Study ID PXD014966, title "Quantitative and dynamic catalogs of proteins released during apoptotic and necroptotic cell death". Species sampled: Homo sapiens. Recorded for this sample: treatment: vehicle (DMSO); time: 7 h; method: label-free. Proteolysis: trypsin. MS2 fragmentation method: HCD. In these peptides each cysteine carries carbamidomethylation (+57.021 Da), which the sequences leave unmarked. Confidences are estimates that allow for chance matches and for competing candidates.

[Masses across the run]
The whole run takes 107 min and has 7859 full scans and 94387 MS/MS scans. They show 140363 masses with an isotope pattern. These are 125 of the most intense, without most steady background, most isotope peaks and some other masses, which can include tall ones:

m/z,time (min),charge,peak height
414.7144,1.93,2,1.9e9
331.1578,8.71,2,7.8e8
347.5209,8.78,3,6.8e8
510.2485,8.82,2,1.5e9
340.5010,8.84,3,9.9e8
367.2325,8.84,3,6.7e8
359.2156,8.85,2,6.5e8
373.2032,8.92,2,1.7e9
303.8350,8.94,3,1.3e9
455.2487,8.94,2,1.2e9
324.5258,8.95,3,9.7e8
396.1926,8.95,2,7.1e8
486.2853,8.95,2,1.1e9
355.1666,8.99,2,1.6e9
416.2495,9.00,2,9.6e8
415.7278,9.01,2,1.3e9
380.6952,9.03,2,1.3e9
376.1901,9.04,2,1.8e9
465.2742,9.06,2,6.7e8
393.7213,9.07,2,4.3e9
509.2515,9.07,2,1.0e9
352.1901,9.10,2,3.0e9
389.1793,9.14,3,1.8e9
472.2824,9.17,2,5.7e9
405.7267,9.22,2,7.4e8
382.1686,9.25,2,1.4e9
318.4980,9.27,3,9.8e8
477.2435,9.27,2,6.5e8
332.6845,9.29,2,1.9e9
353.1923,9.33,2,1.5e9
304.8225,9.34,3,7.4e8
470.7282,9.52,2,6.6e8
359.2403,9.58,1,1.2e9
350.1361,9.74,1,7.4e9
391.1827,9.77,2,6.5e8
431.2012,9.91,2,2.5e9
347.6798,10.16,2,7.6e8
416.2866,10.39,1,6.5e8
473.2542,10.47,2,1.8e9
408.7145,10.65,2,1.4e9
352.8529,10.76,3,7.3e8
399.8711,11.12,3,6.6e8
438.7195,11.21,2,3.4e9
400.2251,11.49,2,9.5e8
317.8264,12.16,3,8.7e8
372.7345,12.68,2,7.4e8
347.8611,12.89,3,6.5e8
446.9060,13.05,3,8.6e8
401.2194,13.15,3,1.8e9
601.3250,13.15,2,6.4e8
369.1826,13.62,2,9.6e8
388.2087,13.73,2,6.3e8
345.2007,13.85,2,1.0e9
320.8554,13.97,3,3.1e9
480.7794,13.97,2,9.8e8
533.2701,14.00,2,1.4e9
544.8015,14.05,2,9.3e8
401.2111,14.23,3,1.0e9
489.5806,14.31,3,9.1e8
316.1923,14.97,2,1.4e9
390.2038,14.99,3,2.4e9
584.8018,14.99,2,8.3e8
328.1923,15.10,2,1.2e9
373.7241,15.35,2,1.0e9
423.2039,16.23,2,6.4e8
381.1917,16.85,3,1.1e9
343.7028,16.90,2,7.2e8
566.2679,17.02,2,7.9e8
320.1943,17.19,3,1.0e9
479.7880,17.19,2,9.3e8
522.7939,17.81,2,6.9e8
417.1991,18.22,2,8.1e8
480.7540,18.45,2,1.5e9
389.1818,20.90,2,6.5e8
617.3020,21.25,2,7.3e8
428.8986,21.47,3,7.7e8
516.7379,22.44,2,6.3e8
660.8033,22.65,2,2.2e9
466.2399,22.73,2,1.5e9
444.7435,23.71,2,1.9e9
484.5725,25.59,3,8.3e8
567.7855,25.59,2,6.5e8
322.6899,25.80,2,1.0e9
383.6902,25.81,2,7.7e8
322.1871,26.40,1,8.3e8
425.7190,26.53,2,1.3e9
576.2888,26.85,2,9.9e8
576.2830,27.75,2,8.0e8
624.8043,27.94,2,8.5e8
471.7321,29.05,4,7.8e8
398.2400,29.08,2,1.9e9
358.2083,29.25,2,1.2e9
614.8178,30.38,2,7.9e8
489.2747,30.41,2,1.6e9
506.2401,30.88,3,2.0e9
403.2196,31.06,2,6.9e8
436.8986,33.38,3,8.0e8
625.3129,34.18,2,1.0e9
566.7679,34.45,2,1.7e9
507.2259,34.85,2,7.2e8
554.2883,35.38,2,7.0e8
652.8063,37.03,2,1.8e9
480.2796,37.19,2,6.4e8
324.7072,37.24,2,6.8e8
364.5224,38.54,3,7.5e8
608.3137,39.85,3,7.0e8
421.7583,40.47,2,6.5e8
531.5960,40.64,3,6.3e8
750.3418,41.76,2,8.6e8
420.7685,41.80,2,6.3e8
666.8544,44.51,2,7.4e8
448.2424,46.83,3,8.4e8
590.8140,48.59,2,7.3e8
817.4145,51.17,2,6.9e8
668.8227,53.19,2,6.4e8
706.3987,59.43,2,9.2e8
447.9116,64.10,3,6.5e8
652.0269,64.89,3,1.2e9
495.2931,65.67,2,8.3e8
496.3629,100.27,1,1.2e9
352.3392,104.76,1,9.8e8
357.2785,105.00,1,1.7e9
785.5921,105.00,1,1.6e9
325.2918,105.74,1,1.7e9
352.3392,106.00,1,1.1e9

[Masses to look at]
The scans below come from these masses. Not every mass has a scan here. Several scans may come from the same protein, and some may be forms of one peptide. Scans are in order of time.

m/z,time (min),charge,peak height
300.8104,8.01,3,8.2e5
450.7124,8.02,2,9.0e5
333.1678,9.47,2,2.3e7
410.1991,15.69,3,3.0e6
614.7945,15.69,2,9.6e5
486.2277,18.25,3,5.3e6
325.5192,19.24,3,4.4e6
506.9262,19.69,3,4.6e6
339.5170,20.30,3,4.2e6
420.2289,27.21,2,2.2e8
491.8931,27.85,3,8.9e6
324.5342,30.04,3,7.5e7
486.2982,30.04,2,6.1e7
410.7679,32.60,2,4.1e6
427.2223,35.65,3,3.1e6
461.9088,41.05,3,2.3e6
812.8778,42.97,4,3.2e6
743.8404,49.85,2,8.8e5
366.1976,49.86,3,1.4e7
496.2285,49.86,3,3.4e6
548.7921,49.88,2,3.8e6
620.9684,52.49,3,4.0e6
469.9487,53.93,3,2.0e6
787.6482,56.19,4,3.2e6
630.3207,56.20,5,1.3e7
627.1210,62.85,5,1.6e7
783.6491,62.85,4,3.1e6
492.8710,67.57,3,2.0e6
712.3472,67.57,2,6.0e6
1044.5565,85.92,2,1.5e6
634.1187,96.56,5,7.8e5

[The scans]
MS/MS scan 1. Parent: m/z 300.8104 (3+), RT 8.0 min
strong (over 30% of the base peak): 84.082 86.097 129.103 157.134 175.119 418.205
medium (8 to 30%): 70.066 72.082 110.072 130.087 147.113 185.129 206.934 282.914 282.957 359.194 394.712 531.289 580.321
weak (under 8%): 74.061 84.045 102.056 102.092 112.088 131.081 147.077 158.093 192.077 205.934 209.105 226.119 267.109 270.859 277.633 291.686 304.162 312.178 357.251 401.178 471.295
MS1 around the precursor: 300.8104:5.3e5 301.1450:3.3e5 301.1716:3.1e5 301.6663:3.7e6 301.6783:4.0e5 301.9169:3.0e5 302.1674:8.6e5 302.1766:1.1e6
Match: LSSADDHR
Chance of being right: 55%
Lower-ranked matches: SPGPGSGGER (confidence 20%)
Peak labels (top candidate): imm. L/I = 86.097; y1 = 175.119; imm. H = 110.072; b4 = 359.194; y2 = 312.178; imm. R-NH3 = 112.088; y1-NH3 = 158.093

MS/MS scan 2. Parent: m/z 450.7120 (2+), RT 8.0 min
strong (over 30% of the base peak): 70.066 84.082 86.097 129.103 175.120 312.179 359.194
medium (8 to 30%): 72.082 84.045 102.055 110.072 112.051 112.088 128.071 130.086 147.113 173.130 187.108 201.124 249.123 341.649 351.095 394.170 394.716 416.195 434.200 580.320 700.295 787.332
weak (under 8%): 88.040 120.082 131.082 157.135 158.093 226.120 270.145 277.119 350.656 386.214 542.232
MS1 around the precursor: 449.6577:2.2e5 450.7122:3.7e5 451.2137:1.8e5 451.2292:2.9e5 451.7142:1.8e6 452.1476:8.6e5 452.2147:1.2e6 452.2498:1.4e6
Match: LSSADDHR
Chance of being right: 99%
Peak labels: imm. L/I = 86.097; y1 = 175.120; b4 = 359.194; y2 = 312.179; a2 = 173.130; imm. H = 110.072; y6 = 700.295; y7++ = 394.170; imm. R-NH3 = 112.088; b2 = 201.124; y7 = 787.332; y6-H2O++ = 341.649; y6++ = 350.656; y4 = 542.232; y1-NH3 = 158.093; b3-H2O = 270.145; imm. D = 88.040

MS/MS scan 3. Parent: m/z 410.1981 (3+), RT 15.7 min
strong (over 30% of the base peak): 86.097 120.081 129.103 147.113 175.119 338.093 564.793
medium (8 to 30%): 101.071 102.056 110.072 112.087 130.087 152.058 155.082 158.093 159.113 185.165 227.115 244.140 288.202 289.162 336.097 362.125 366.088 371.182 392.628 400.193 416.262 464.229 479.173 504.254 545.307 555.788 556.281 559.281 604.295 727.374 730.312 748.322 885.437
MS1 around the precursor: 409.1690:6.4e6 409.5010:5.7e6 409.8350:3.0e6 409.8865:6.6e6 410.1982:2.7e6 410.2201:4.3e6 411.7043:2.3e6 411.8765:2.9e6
Match: EATSVHDLNDK
Chance of being right: 90%
Peak labels: imm. L/I = 86.097; y1-H2O = 129.103; y1 = 147.113; imm. H = 110.072; y1-NH3 = 130.087; a1 = 102.056; y6++ = 371.182; y8++ = 464.229; y5 = 604.295

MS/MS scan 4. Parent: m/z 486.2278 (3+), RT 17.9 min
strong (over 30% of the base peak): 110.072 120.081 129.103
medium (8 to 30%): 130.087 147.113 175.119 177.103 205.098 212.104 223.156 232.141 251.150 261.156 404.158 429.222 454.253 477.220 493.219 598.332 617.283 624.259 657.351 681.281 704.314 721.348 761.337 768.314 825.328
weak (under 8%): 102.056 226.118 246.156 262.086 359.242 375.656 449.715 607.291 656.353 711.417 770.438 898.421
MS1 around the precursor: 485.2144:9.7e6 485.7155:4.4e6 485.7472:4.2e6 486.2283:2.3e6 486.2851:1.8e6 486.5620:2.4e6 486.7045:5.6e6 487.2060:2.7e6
Match: PNM(+15.99)VTPGHACTQK
Chance of being right: 70%
Peak labels: imm. H = 110.072; y1-H2O = 129.103; y1 = 147.113; y1-NH3 = 130.087; b2 = 212.104; y8 = 898.421; y8++ = 449.715; y5 = 607.291

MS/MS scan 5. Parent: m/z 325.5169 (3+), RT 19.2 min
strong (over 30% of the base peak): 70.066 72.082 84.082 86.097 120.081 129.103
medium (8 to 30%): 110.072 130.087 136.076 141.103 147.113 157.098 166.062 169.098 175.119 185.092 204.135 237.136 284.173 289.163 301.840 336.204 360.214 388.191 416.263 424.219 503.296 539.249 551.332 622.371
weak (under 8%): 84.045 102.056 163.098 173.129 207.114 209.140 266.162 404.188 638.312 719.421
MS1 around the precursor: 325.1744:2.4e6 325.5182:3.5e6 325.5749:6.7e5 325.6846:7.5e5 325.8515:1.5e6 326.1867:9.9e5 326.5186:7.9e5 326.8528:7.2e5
Match: APSPAGPLHK
Chance of being right: 90%
Peak labels: imm. P = 70.066; imm. L/I = 86.097; imm. K-NH3 = 84.082; y1-H2O = 129.103; imm. H = 110.072; y7++ = 360.214; y1 = 147.113; a2 = 141.103; y1-NH3 = 130.087; y9+++ = 301.840; b2 = 169.098; y5 = 551.332; b5 = 424.219; y6 = 622.371; y2 = 284.173; y7 = 719.421; y2-H2O = 266.162

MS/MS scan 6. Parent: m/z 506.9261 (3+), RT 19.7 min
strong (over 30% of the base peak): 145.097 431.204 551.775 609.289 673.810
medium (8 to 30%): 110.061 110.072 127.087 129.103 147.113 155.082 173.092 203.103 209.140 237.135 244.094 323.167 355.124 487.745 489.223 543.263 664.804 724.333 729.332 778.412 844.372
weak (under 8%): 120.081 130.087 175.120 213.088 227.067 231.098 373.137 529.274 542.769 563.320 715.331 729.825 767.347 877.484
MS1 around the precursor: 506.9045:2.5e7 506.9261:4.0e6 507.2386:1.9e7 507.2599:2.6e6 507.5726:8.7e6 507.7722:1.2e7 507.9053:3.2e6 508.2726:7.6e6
Match: KLPSQPTTDTSTDK
Chance of being right: 60%
Peak labels: y1-H2O = 129.103; y3-H2O++ = 173.092; y1 = 147.113; y7 = 767.347; y1-NH3 = 130.087

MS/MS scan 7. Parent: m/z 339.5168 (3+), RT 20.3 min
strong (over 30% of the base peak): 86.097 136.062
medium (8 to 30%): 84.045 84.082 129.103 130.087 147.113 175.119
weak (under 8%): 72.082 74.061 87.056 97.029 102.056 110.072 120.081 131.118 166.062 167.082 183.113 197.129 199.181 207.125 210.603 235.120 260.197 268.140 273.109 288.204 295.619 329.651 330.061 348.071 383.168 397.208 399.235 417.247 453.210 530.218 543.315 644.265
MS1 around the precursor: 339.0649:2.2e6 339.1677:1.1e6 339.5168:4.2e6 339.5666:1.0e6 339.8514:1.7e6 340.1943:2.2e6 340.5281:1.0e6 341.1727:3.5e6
Match: ERDENLLK
Chance of being right: 99%
Peak labels: imm. L/I = 86.097; imm. K-NH3 = 84.082; y1 = 147.113; y1-NH3 = 130.087; y1-H2O = 129.103; imm. E-H2O = 84.045; a1 = 102.056; y2 = 260.197; b3-H2O = 383.168; b2-H2O = 268.140; imm. N = 87.056; b5 = 644.265; y1++ = 74.061; b4 = 530.218

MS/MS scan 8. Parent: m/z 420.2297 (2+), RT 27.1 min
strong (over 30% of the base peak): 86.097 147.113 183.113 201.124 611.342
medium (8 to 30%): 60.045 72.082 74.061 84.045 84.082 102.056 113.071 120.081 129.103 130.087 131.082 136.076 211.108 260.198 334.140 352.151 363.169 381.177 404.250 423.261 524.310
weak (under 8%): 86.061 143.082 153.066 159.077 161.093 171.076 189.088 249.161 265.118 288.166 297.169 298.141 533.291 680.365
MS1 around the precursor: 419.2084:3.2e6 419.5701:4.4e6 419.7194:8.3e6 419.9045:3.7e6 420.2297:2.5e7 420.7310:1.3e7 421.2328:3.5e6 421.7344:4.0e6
Match: none found

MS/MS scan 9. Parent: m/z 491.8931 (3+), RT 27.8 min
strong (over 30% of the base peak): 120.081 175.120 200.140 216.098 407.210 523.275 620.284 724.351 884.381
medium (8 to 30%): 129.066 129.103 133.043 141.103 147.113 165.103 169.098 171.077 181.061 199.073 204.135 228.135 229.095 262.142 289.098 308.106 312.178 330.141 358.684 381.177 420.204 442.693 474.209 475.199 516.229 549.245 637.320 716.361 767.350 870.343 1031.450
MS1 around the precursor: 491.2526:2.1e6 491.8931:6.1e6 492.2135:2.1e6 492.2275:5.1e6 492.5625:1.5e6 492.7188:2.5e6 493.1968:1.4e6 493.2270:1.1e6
Match: TNNIFCSNPNHR
Chance of being right: 99%
Peak labels: imm. F = 120.081; y4 = 523.275; y1 = 175.120; y6 = 724.351; b2 = 216.098; internal-NI-CO = 200.140; y7 = 884.381; y8 = 1031.450; b2-NH3 = 199.073; imm. C(cam) = 133.043; y8++ = 516.229; y5 = 637.320; y4++ = 262.142; y7++ = 442.693; y2 = 312.178; internal-NI = 228.135; internal-FC = 308.106; b3 = 330.141; internal-NN = 229.095
Apparently also in the isolation window: ESFAEMNR/2 at m/z 492.22, with y3 = 420.204; y4 = 549.245; y5 = 620.284; y6 = 767.350

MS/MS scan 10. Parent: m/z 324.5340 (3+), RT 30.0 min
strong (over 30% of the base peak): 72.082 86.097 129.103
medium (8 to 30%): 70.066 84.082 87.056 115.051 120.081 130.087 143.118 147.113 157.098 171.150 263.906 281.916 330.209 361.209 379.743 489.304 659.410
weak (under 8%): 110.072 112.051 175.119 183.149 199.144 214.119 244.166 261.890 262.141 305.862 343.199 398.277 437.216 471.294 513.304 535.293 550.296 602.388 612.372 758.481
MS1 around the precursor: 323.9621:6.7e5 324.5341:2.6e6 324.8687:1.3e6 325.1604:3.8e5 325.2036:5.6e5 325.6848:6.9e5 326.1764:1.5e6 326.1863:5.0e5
Match: GGVVGIKVDK
Chance of being right: 99%
Peak labels: imm. V = 72.082; y1-H2O = 129.103; imm. L/I = 86.097; y7++ = 379.743; a2 = 87.056; imm. K-NH3 = 84.082; y6 = 659.410; y6++ = 330.209; internal-VV-CO = 171.150; b2 = 115.051; y1 = 147.113; internal-GV = 157.098; y4 = 489.304; y3 = 361.209; y1-NH3 = 130.087; internal-VGIK = 398.277; y2 = 262.141; b3 = 214.119; internal-VV = 199.144; y3-H2O = 343.199; y7 = 758.481; y5 = 602.388; y4-H2O = 471.294

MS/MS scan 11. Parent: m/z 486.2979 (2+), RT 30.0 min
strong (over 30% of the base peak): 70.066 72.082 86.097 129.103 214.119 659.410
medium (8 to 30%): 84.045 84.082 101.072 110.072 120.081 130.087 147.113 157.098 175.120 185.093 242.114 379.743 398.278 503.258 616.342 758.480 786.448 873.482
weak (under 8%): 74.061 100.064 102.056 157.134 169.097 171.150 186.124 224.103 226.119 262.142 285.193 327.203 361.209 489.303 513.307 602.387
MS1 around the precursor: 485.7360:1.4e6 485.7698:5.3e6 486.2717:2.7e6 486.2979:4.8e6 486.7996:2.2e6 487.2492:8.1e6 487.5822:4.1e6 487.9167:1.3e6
Same neutral mass as scan 10, in a different charge state and at about the same time. Shared peaks include that scan's y1, y2, y3, y4, y5, y6, y7 and y7++.
Match: GGVVGIKVDK
Chance of being right: 99%
Peak labels: imm. V = 72.082; b3 = 214.119; y1-H2O = 129.103; imm. L/I = 86.097; y6 = 659.410; imm. K-NH3 = 84.082; y1 = 147.113; y7++ = 379.743; internal-GV = 157.098; y7 = 758.480; y1-NH3 = 130.087; internal-VGIK = 398.278; y4 = 489.303; y3 = 361.209; a3 = 186.124; y2 = 262.142; y5 = 602.387

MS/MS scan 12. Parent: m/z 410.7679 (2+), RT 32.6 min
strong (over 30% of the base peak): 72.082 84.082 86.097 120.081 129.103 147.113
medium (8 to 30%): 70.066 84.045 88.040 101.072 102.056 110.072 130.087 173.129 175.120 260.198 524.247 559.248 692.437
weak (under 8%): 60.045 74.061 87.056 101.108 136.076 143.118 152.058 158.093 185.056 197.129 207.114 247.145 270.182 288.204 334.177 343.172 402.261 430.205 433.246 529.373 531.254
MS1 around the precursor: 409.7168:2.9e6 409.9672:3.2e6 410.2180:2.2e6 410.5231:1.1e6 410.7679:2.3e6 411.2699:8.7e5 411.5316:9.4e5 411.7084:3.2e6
Match: KYGIVLK
Chance of being right: 95%
Peak labels: imm. K-NH3 = 84.082; imm. L/I = 86.097; y1-H2O = 129.103; imm. V = 72.082; y1 = 147.113; y1-NH3 = 130.087; y2 = 260.198; y6 = 692.437; y5 = 529.373; internal-GIV = 270.182; internal-YGI = 334.177; precursor-NH3++ = 402.261; imm. Y = 136.076; internal-YGIV = 433.246; a1 = 101.108

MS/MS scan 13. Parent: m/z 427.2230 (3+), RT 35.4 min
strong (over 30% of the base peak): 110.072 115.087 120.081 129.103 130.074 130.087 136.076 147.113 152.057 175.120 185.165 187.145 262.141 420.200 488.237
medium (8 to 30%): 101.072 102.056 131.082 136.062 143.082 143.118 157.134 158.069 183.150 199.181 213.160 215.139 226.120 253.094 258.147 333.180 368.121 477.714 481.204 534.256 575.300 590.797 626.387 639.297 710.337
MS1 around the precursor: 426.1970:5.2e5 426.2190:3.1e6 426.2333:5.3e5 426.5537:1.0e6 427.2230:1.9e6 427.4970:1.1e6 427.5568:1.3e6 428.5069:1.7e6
Match: VLLDHDVPEDK
Chance of being right: 99%
Peak labels: y1-H2O = 129.103; y1 = 147.113; imm. H = 110.072; y1-NH3 = 130.087; a2 = 185.165; y2 = 262.141; y7++ = 420.200; y4 = 488.237; imm. E = 102.056; y9++ = 534.256; internal-LDHD = 481.204; y8++ = 477.714; b2 = 213.160; y10++ = 590.797; internal-DHD = 368.121

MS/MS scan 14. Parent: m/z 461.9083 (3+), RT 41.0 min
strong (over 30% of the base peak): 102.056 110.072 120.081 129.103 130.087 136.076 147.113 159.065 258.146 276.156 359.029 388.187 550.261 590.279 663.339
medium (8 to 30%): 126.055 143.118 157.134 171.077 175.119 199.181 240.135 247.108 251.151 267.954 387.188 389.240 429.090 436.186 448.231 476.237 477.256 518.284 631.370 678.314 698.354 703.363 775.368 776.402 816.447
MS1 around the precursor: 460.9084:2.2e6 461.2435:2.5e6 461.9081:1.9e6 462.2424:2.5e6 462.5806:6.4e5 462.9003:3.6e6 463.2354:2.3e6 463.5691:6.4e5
Match: ESTLHLINAEEK
Chance of being right: 99%
Peak labels: y1-H2O = 129.103; y1 = 147.113; imm. H = 110.072; b5-H2O = 550.261; y2-H2O = 258.146; y2 = 276.156; y1-NH3 = 130.087; a1 = 102.056; y5 = 590.279; internal-LH = 251.151; y8++ = 477.256; y3-H2O = 387.188; y4 = 476.237; y6 = 703.363; y7 = 816.447

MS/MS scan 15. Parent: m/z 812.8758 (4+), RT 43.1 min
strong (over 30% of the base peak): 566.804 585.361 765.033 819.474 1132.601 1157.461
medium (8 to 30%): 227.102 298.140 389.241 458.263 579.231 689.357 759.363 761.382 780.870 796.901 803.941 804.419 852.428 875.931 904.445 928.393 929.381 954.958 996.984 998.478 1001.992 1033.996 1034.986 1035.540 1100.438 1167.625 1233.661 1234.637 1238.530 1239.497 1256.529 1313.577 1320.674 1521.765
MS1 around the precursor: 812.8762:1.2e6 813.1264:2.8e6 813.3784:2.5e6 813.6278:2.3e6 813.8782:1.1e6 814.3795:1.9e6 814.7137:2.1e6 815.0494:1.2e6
Match: GSGFGHNGVDGN(+0.98)GVGQSQAGSGSTPSEPHPVLEK
Chance of being right: 50%
Lower-ranked matches: GSGFGHN(+0.98)GVDGNGVGQSQAGSGSTPSEPHPVLEK (confidence 30%)
Peak labels (top candidate): y10 = 1132.601; y7 = 819.474; y5 = 585.361; y10++ = 566.804; b13 = 1157.461; b14 = 1256.529; y15++ = 761.382; y16++ = 796.901; y18++ = 904.445; internal-EP = 227.102; y20++ = 996.984; b12 = 1100.438; y9 = 1035.540; y11 = 1233.661; b10 = 928.393; y13++ = 689.357; b13++ = 579.231; y3 = 389.241; y15 = 1521.765; y12 = 1320.674; b14-H2O = 1238.530; b14-NH3 = 1239.497

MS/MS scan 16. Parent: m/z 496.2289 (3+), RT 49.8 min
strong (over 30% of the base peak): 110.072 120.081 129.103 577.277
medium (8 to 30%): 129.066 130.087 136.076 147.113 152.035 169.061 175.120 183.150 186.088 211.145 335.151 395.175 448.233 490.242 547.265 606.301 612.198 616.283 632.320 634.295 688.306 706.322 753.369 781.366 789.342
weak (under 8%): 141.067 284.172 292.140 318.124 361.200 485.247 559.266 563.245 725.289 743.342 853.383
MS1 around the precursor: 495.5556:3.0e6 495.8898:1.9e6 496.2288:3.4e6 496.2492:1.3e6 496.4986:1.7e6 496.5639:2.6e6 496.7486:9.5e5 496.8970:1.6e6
Match: RGFEGSFEELCR
Chance of being right: 99%
Peak labels: imm. F = 120.081; y4 = 577.277; b6 = 634.295; y5 = 706.322; y3 = 448.233; y1 = 175.120; b6-H2O = 616.283; y2 = 335.151; a6 = 606.301; b5 = 547.265; a7 = 753.369; b7 = 781.366; b4 = 490.242; y5-H2O = 688.306; y2-NH3 = 318.124; y4-H2O = 559.266; y6 = 853.383; b3 = 361.200

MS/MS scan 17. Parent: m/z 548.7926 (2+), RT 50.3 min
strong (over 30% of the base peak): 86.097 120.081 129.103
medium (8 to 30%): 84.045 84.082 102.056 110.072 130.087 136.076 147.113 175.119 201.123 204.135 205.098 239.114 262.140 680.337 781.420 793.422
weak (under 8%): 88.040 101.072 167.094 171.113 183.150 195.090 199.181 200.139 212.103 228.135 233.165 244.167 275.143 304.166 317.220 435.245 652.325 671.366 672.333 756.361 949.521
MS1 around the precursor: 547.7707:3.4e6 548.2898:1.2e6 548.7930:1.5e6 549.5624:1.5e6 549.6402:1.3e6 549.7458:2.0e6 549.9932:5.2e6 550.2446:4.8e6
Match: FGVLFRDDK
Chance of being right: 99%
Peak labels: imm. L/I = 86.097; imm. F = 120.081; y1-H2O = 129.103; imm. K-NH3 = 84.082; y1 = 147.113; y1-NH3 = 130.087; y6 = 793.422; b2 = 205.098; y2 = 262.140; y5 = 680.337; b3 = 304.166; imm. D = 88.040

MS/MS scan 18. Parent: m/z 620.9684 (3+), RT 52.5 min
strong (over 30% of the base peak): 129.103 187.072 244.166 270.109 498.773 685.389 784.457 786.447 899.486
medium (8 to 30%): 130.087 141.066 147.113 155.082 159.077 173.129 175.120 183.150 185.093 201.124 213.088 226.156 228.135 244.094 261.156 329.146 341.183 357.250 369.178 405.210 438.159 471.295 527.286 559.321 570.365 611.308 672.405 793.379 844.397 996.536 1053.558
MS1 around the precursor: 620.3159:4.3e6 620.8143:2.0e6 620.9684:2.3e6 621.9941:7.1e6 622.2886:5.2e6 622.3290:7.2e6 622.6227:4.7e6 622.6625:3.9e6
Match: SGGQSEEEASINLNAINK
Chance of being right: 90%
Peak labels: y1-H2O = 129.103; y7 = 786.447; y1 = 147.113; y2 = 261.156; y1-NH3 = 130.087; y5 = 559.321; y6 = 672.405

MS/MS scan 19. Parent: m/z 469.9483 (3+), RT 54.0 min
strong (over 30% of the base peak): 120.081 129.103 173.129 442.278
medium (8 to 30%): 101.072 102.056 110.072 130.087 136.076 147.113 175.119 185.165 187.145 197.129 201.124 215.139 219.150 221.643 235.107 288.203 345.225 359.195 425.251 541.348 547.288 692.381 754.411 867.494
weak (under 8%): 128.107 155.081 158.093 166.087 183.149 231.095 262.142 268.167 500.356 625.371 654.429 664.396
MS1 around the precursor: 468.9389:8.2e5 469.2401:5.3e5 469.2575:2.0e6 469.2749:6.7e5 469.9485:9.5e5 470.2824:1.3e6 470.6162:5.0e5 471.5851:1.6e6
Match: KPLGTQELVPGLR
Chance of being right: 99%
Peak labels: y4 = 442.278; y4++ = 221.643; y1 = 175.119; b7 = 754.411; b8 = 867.494; imm. E = 102.056; imm. Q = 101.072; y2 = 288.203; y5 = 541.348; y3 = 345.225; y4-NH3 = 425.251; b6 = 625.371; y1-NH3 = 158.093; y6 = 654.429; internal-PLG = 268.167

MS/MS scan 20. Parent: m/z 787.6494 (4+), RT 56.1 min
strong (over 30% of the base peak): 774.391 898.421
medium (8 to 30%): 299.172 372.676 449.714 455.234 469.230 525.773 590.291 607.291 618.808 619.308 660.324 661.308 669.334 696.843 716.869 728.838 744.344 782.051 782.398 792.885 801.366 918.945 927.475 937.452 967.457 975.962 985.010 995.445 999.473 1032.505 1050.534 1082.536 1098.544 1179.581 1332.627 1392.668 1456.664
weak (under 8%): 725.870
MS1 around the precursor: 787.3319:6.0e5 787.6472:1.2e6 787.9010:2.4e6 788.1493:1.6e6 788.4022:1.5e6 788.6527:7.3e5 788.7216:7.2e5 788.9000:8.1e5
Match: ALSDHHIYLEGTLLKPNM(+15.99)VTPGHACTQK
Chance of being right: 99%
Peak labels: y8 = 898.421; b7 = 774.391; b6 = 661.308; y8++ = 449.714; b12-H2O++ = 660.324; b8 = 937.452; b8++ = 469.230; y13++ = 728.838; y9 = 999.473; b10++ = 590.291; b9 = 1050.534; b14++ = 782.398; y13 = 1456.664; b9++ = 525.773; y5 = 607.291; b10 = 1179.581; y13-CH4SO = 1392.668; b12++ = 669.334; b13-H2O++ = 716.869; y14++ = 792.885; b11++ 13C = 619.308; b11++ = 618.808; y18++ = 985.010; y7 = 801.366; y6++ = 372.676; y10 = 1098.544; y13-CH4SO++ = 696.843; y6 = 744.344; b13++ = 725.870

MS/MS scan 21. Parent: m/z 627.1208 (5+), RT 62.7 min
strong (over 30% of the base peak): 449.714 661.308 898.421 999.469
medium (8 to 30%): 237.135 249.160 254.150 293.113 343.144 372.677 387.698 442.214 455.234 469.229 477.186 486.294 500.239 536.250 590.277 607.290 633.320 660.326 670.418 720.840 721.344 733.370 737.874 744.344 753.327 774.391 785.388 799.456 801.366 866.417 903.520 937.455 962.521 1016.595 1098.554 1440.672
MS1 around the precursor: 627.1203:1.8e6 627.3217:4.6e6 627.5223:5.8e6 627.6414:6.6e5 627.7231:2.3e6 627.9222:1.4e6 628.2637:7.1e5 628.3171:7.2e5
Relative to scan 20, this peptide measures about 16.00 Da lighter. Shared peaks include that scan's b8++, y5, y6, y6++, y7, y8, y8++ and y9. Moved by the same mass, divided by the ion's charge: scan 20's y13 to 1440.672, y13++ to 720.840.
Match: ALSDHHIYLEGTLLKPNMVTPGHACTQK
Chance of being right: 90%
Peak labels: y8 = 898.421; y8++ = 449.714; b6 = 661.308; y9 = 999.469; b7 = 774.391; b8++ = 469.229; y13++ 13C = 721.344; y5 = 607.290; y13++ = 720.840; b8 = 937.455; y6++ = 372.677; b12-H2O++ = 660.326; internal-PNM = 343.144; internal-SDHH = 477.186; y7 = 801.366; y9++ = 500.239; y13 = 1440.672; y6 = 744.344; y4 = 536.250; internal-PNMV = 442.214; b3-H2O = 254.150; b7++ = 387.698

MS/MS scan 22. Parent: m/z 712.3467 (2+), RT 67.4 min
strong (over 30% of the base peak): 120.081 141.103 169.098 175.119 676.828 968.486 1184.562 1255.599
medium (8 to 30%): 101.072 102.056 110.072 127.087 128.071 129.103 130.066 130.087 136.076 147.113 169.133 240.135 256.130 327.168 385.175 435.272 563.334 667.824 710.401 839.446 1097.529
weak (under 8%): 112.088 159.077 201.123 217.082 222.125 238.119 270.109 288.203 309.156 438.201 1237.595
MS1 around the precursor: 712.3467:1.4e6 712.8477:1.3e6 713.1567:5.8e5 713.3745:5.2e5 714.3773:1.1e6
Match: APASEEEFQFLR
Chance of being right: 99%
Peak labels: b2 = 169.098; a2 = 141.103; y9 = 1184.562; y10 = 1255.599; imm. F = 120.081; y1 = 175.119; y7 = 968.486; y11++ = 676.828; y5 = 710.401; y6 = 839.446; b3 = 240.135; y8 = 1097.529; y11-H2O++ = 667.824; y3 = 435.272; internal-PAS = 256.130; y4 = 563.334; imm. E = 102.056; b4 = 327.168; imm. Q = 101.072; internal-PASE = 385.175; imm. R-NH3 = 112.088; y2 = 288.203; internal-PAS-H2O = 238.119; b4-H2O = 309.156; internal-AS = 159.077; internal-SE = 217.082; y10-H2O = 1237.595; b3-H2O = 222.125; b5-H2O = 438.201

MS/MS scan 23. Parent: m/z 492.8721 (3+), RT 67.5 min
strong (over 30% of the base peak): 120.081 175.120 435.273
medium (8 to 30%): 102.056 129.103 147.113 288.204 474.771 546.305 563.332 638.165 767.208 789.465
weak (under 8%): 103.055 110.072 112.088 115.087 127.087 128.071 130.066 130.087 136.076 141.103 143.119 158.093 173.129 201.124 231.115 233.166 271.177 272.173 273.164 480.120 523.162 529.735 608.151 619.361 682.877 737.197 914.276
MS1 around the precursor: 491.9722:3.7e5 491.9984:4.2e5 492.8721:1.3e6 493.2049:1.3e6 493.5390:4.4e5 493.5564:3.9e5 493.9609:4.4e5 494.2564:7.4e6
Relative to scan 22, this peptide measures about 52.92 Da heavier. The peaks in common include that scan's y1, y2, y3 and y4.
Match: APASEEEFQFLR with an iron(III) ion in place of three protons (+52.911 Da) (unlocalised)
Chance of being right: 90%
Peak labels: imm. F = 120.081; y3 = 435.273; y1 = 175.120; b7 = 767.208; y4-NH3 = 546.305; y4 = 563.332; y2 = 288.204; b6 = 638.165; imm. E = 102.056; y1-NH3 = 158.093; y2-NH3 = 271.177; imm. R-NH3 = 112.088; a2 = 141.103; b8 = 914.276

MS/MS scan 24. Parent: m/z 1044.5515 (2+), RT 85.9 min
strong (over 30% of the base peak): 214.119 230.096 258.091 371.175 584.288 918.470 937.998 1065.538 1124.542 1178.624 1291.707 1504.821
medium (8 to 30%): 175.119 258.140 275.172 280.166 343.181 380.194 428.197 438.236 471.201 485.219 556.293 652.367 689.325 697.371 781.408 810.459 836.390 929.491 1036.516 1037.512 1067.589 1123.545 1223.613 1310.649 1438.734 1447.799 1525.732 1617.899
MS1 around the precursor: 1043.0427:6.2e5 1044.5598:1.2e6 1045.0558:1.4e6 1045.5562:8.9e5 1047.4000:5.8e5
Match: VNPCIGGVILFHETLYQK
Chance of being right: 99%
Peak labels: y16++ = 937.998; internal-PC = 258.091; y13 = 1504.821; internal-PCI = 371.175; y10 = 1291.707; b2 = 214.119; y9 = 1178.624; b5 = 584.288; y7 = 918.470; y8 = 1065.538; internal-PC-CO = 230.096; y14 = 1617.899; y3 = 438.236; a5 = 556.293; y6 = 781.408; y12 = 1447.799; y5 = 652.367; y2 = 275.172; b4 = 471.201; internal-NPCI = 485.219; internal-PCIG = 428.197; y16-NH3++ = 929.491

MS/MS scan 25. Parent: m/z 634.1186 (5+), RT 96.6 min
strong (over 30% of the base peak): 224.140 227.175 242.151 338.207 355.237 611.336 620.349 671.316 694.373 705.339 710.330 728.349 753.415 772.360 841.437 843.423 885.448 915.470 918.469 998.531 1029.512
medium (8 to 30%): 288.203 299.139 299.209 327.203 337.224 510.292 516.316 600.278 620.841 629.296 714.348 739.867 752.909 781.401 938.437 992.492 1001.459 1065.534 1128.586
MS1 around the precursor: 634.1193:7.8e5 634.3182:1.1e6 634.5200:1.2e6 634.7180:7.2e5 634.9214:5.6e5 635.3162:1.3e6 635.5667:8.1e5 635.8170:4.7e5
Match: no peptide assigned

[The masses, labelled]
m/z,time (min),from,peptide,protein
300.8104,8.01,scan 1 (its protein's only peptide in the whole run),LSSADDHR (uncertain),"HSPA13, if the peptide is right (rests on one peptide)"
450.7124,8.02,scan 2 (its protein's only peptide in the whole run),LSSADDHR,HSPA13 (rests on one peptide)
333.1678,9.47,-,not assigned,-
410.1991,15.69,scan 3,EATSVHDLNDK,PPFIA1
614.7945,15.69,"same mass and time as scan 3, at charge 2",EATSVHDLNDK,PPFIA1
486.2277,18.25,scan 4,PNM(+15.99)VTPGHACTQK (uncertain),"ALDOA, if the peptide is right"
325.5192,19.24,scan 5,APSPAGPLHK,CEBPE
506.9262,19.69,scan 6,KLPSQPTTDTSTDK (uncertain),"BOD1L1, if the peptide is right"
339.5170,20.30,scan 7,ERDENLLK,MGME1
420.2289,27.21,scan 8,not assigned,-
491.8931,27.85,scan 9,TNNIFCSNPNHR,PML
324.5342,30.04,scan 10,GGVVGIKVDK,ALDOA
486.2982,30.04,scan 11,GGVVGIKVDK,ALDOA
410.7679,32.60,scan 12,KYGIVLK,GTF2F1
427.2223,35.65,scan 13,VLLDHDVPEDK,UCKL1
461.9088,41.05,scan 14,ESTLHLINAEEK,BOD1L1
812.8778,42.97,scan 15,GSGFGHNGVDGN(+0.98)GVGQSQAGSGSTPSEPHPVLEK (site uncertain),YTHDF2
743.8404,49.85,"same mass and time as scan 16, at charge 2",RGFEGSFEELCR,ACSL1
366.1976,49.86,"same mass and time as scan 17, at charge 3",FGVLFRDDK,ABRACL
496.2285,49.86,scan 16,RGFEGSFEELCR,ACSL1
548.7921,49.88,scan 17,FGVLFRDDK,ABRACL
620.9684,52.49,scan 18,SGGQSEEEASINLNAINK,ALDOA
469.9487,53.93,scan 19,KPLGTQELVPGLR,USP19
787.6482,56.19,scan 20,ALSDHHIYLEGTLLKPNM(+15.99)VTPGHACTQK,ALDOA
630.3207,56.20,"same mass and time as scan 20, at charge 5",ALSDHHIYLEGTLLKPNM(+15.99)VTPGHACTQK,ALDOA
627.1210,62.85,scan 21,ALSDHHIYLEGTLLKPNMVTPGHACTQK,ALDOA
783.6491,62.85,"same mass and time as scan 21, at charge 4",ALSDHHIYLEGTLLKPNMVTPGHACTQK,ALDOA
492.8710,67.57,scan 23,APASEEEFQFLR with an iron(III) ion in place of three protons (+52.911 Da); the site is not settled,PML
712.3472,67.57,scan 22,APASEEEFQFLR,PML
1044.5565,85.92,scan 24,VNPCIGGVILFHETLYQK,ALDOA
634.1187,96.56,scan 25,not assigned,-

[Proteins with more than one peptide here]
- Scans 9, 22 and 23: 2 peptides of Protein PML (PML, P29590). These scans cover residues 45-56 and 184-195 of its 882 residues.
- Scans 10, 11, 18, 20, 21 and 24: 4 peptides of Fructose-bisphosphate aldolase A (ALDOA, P04075). These scans cover residues 70-87, 102-111, 216-243 and 272-289 of its 364 residues. Scan 4 may belong here too.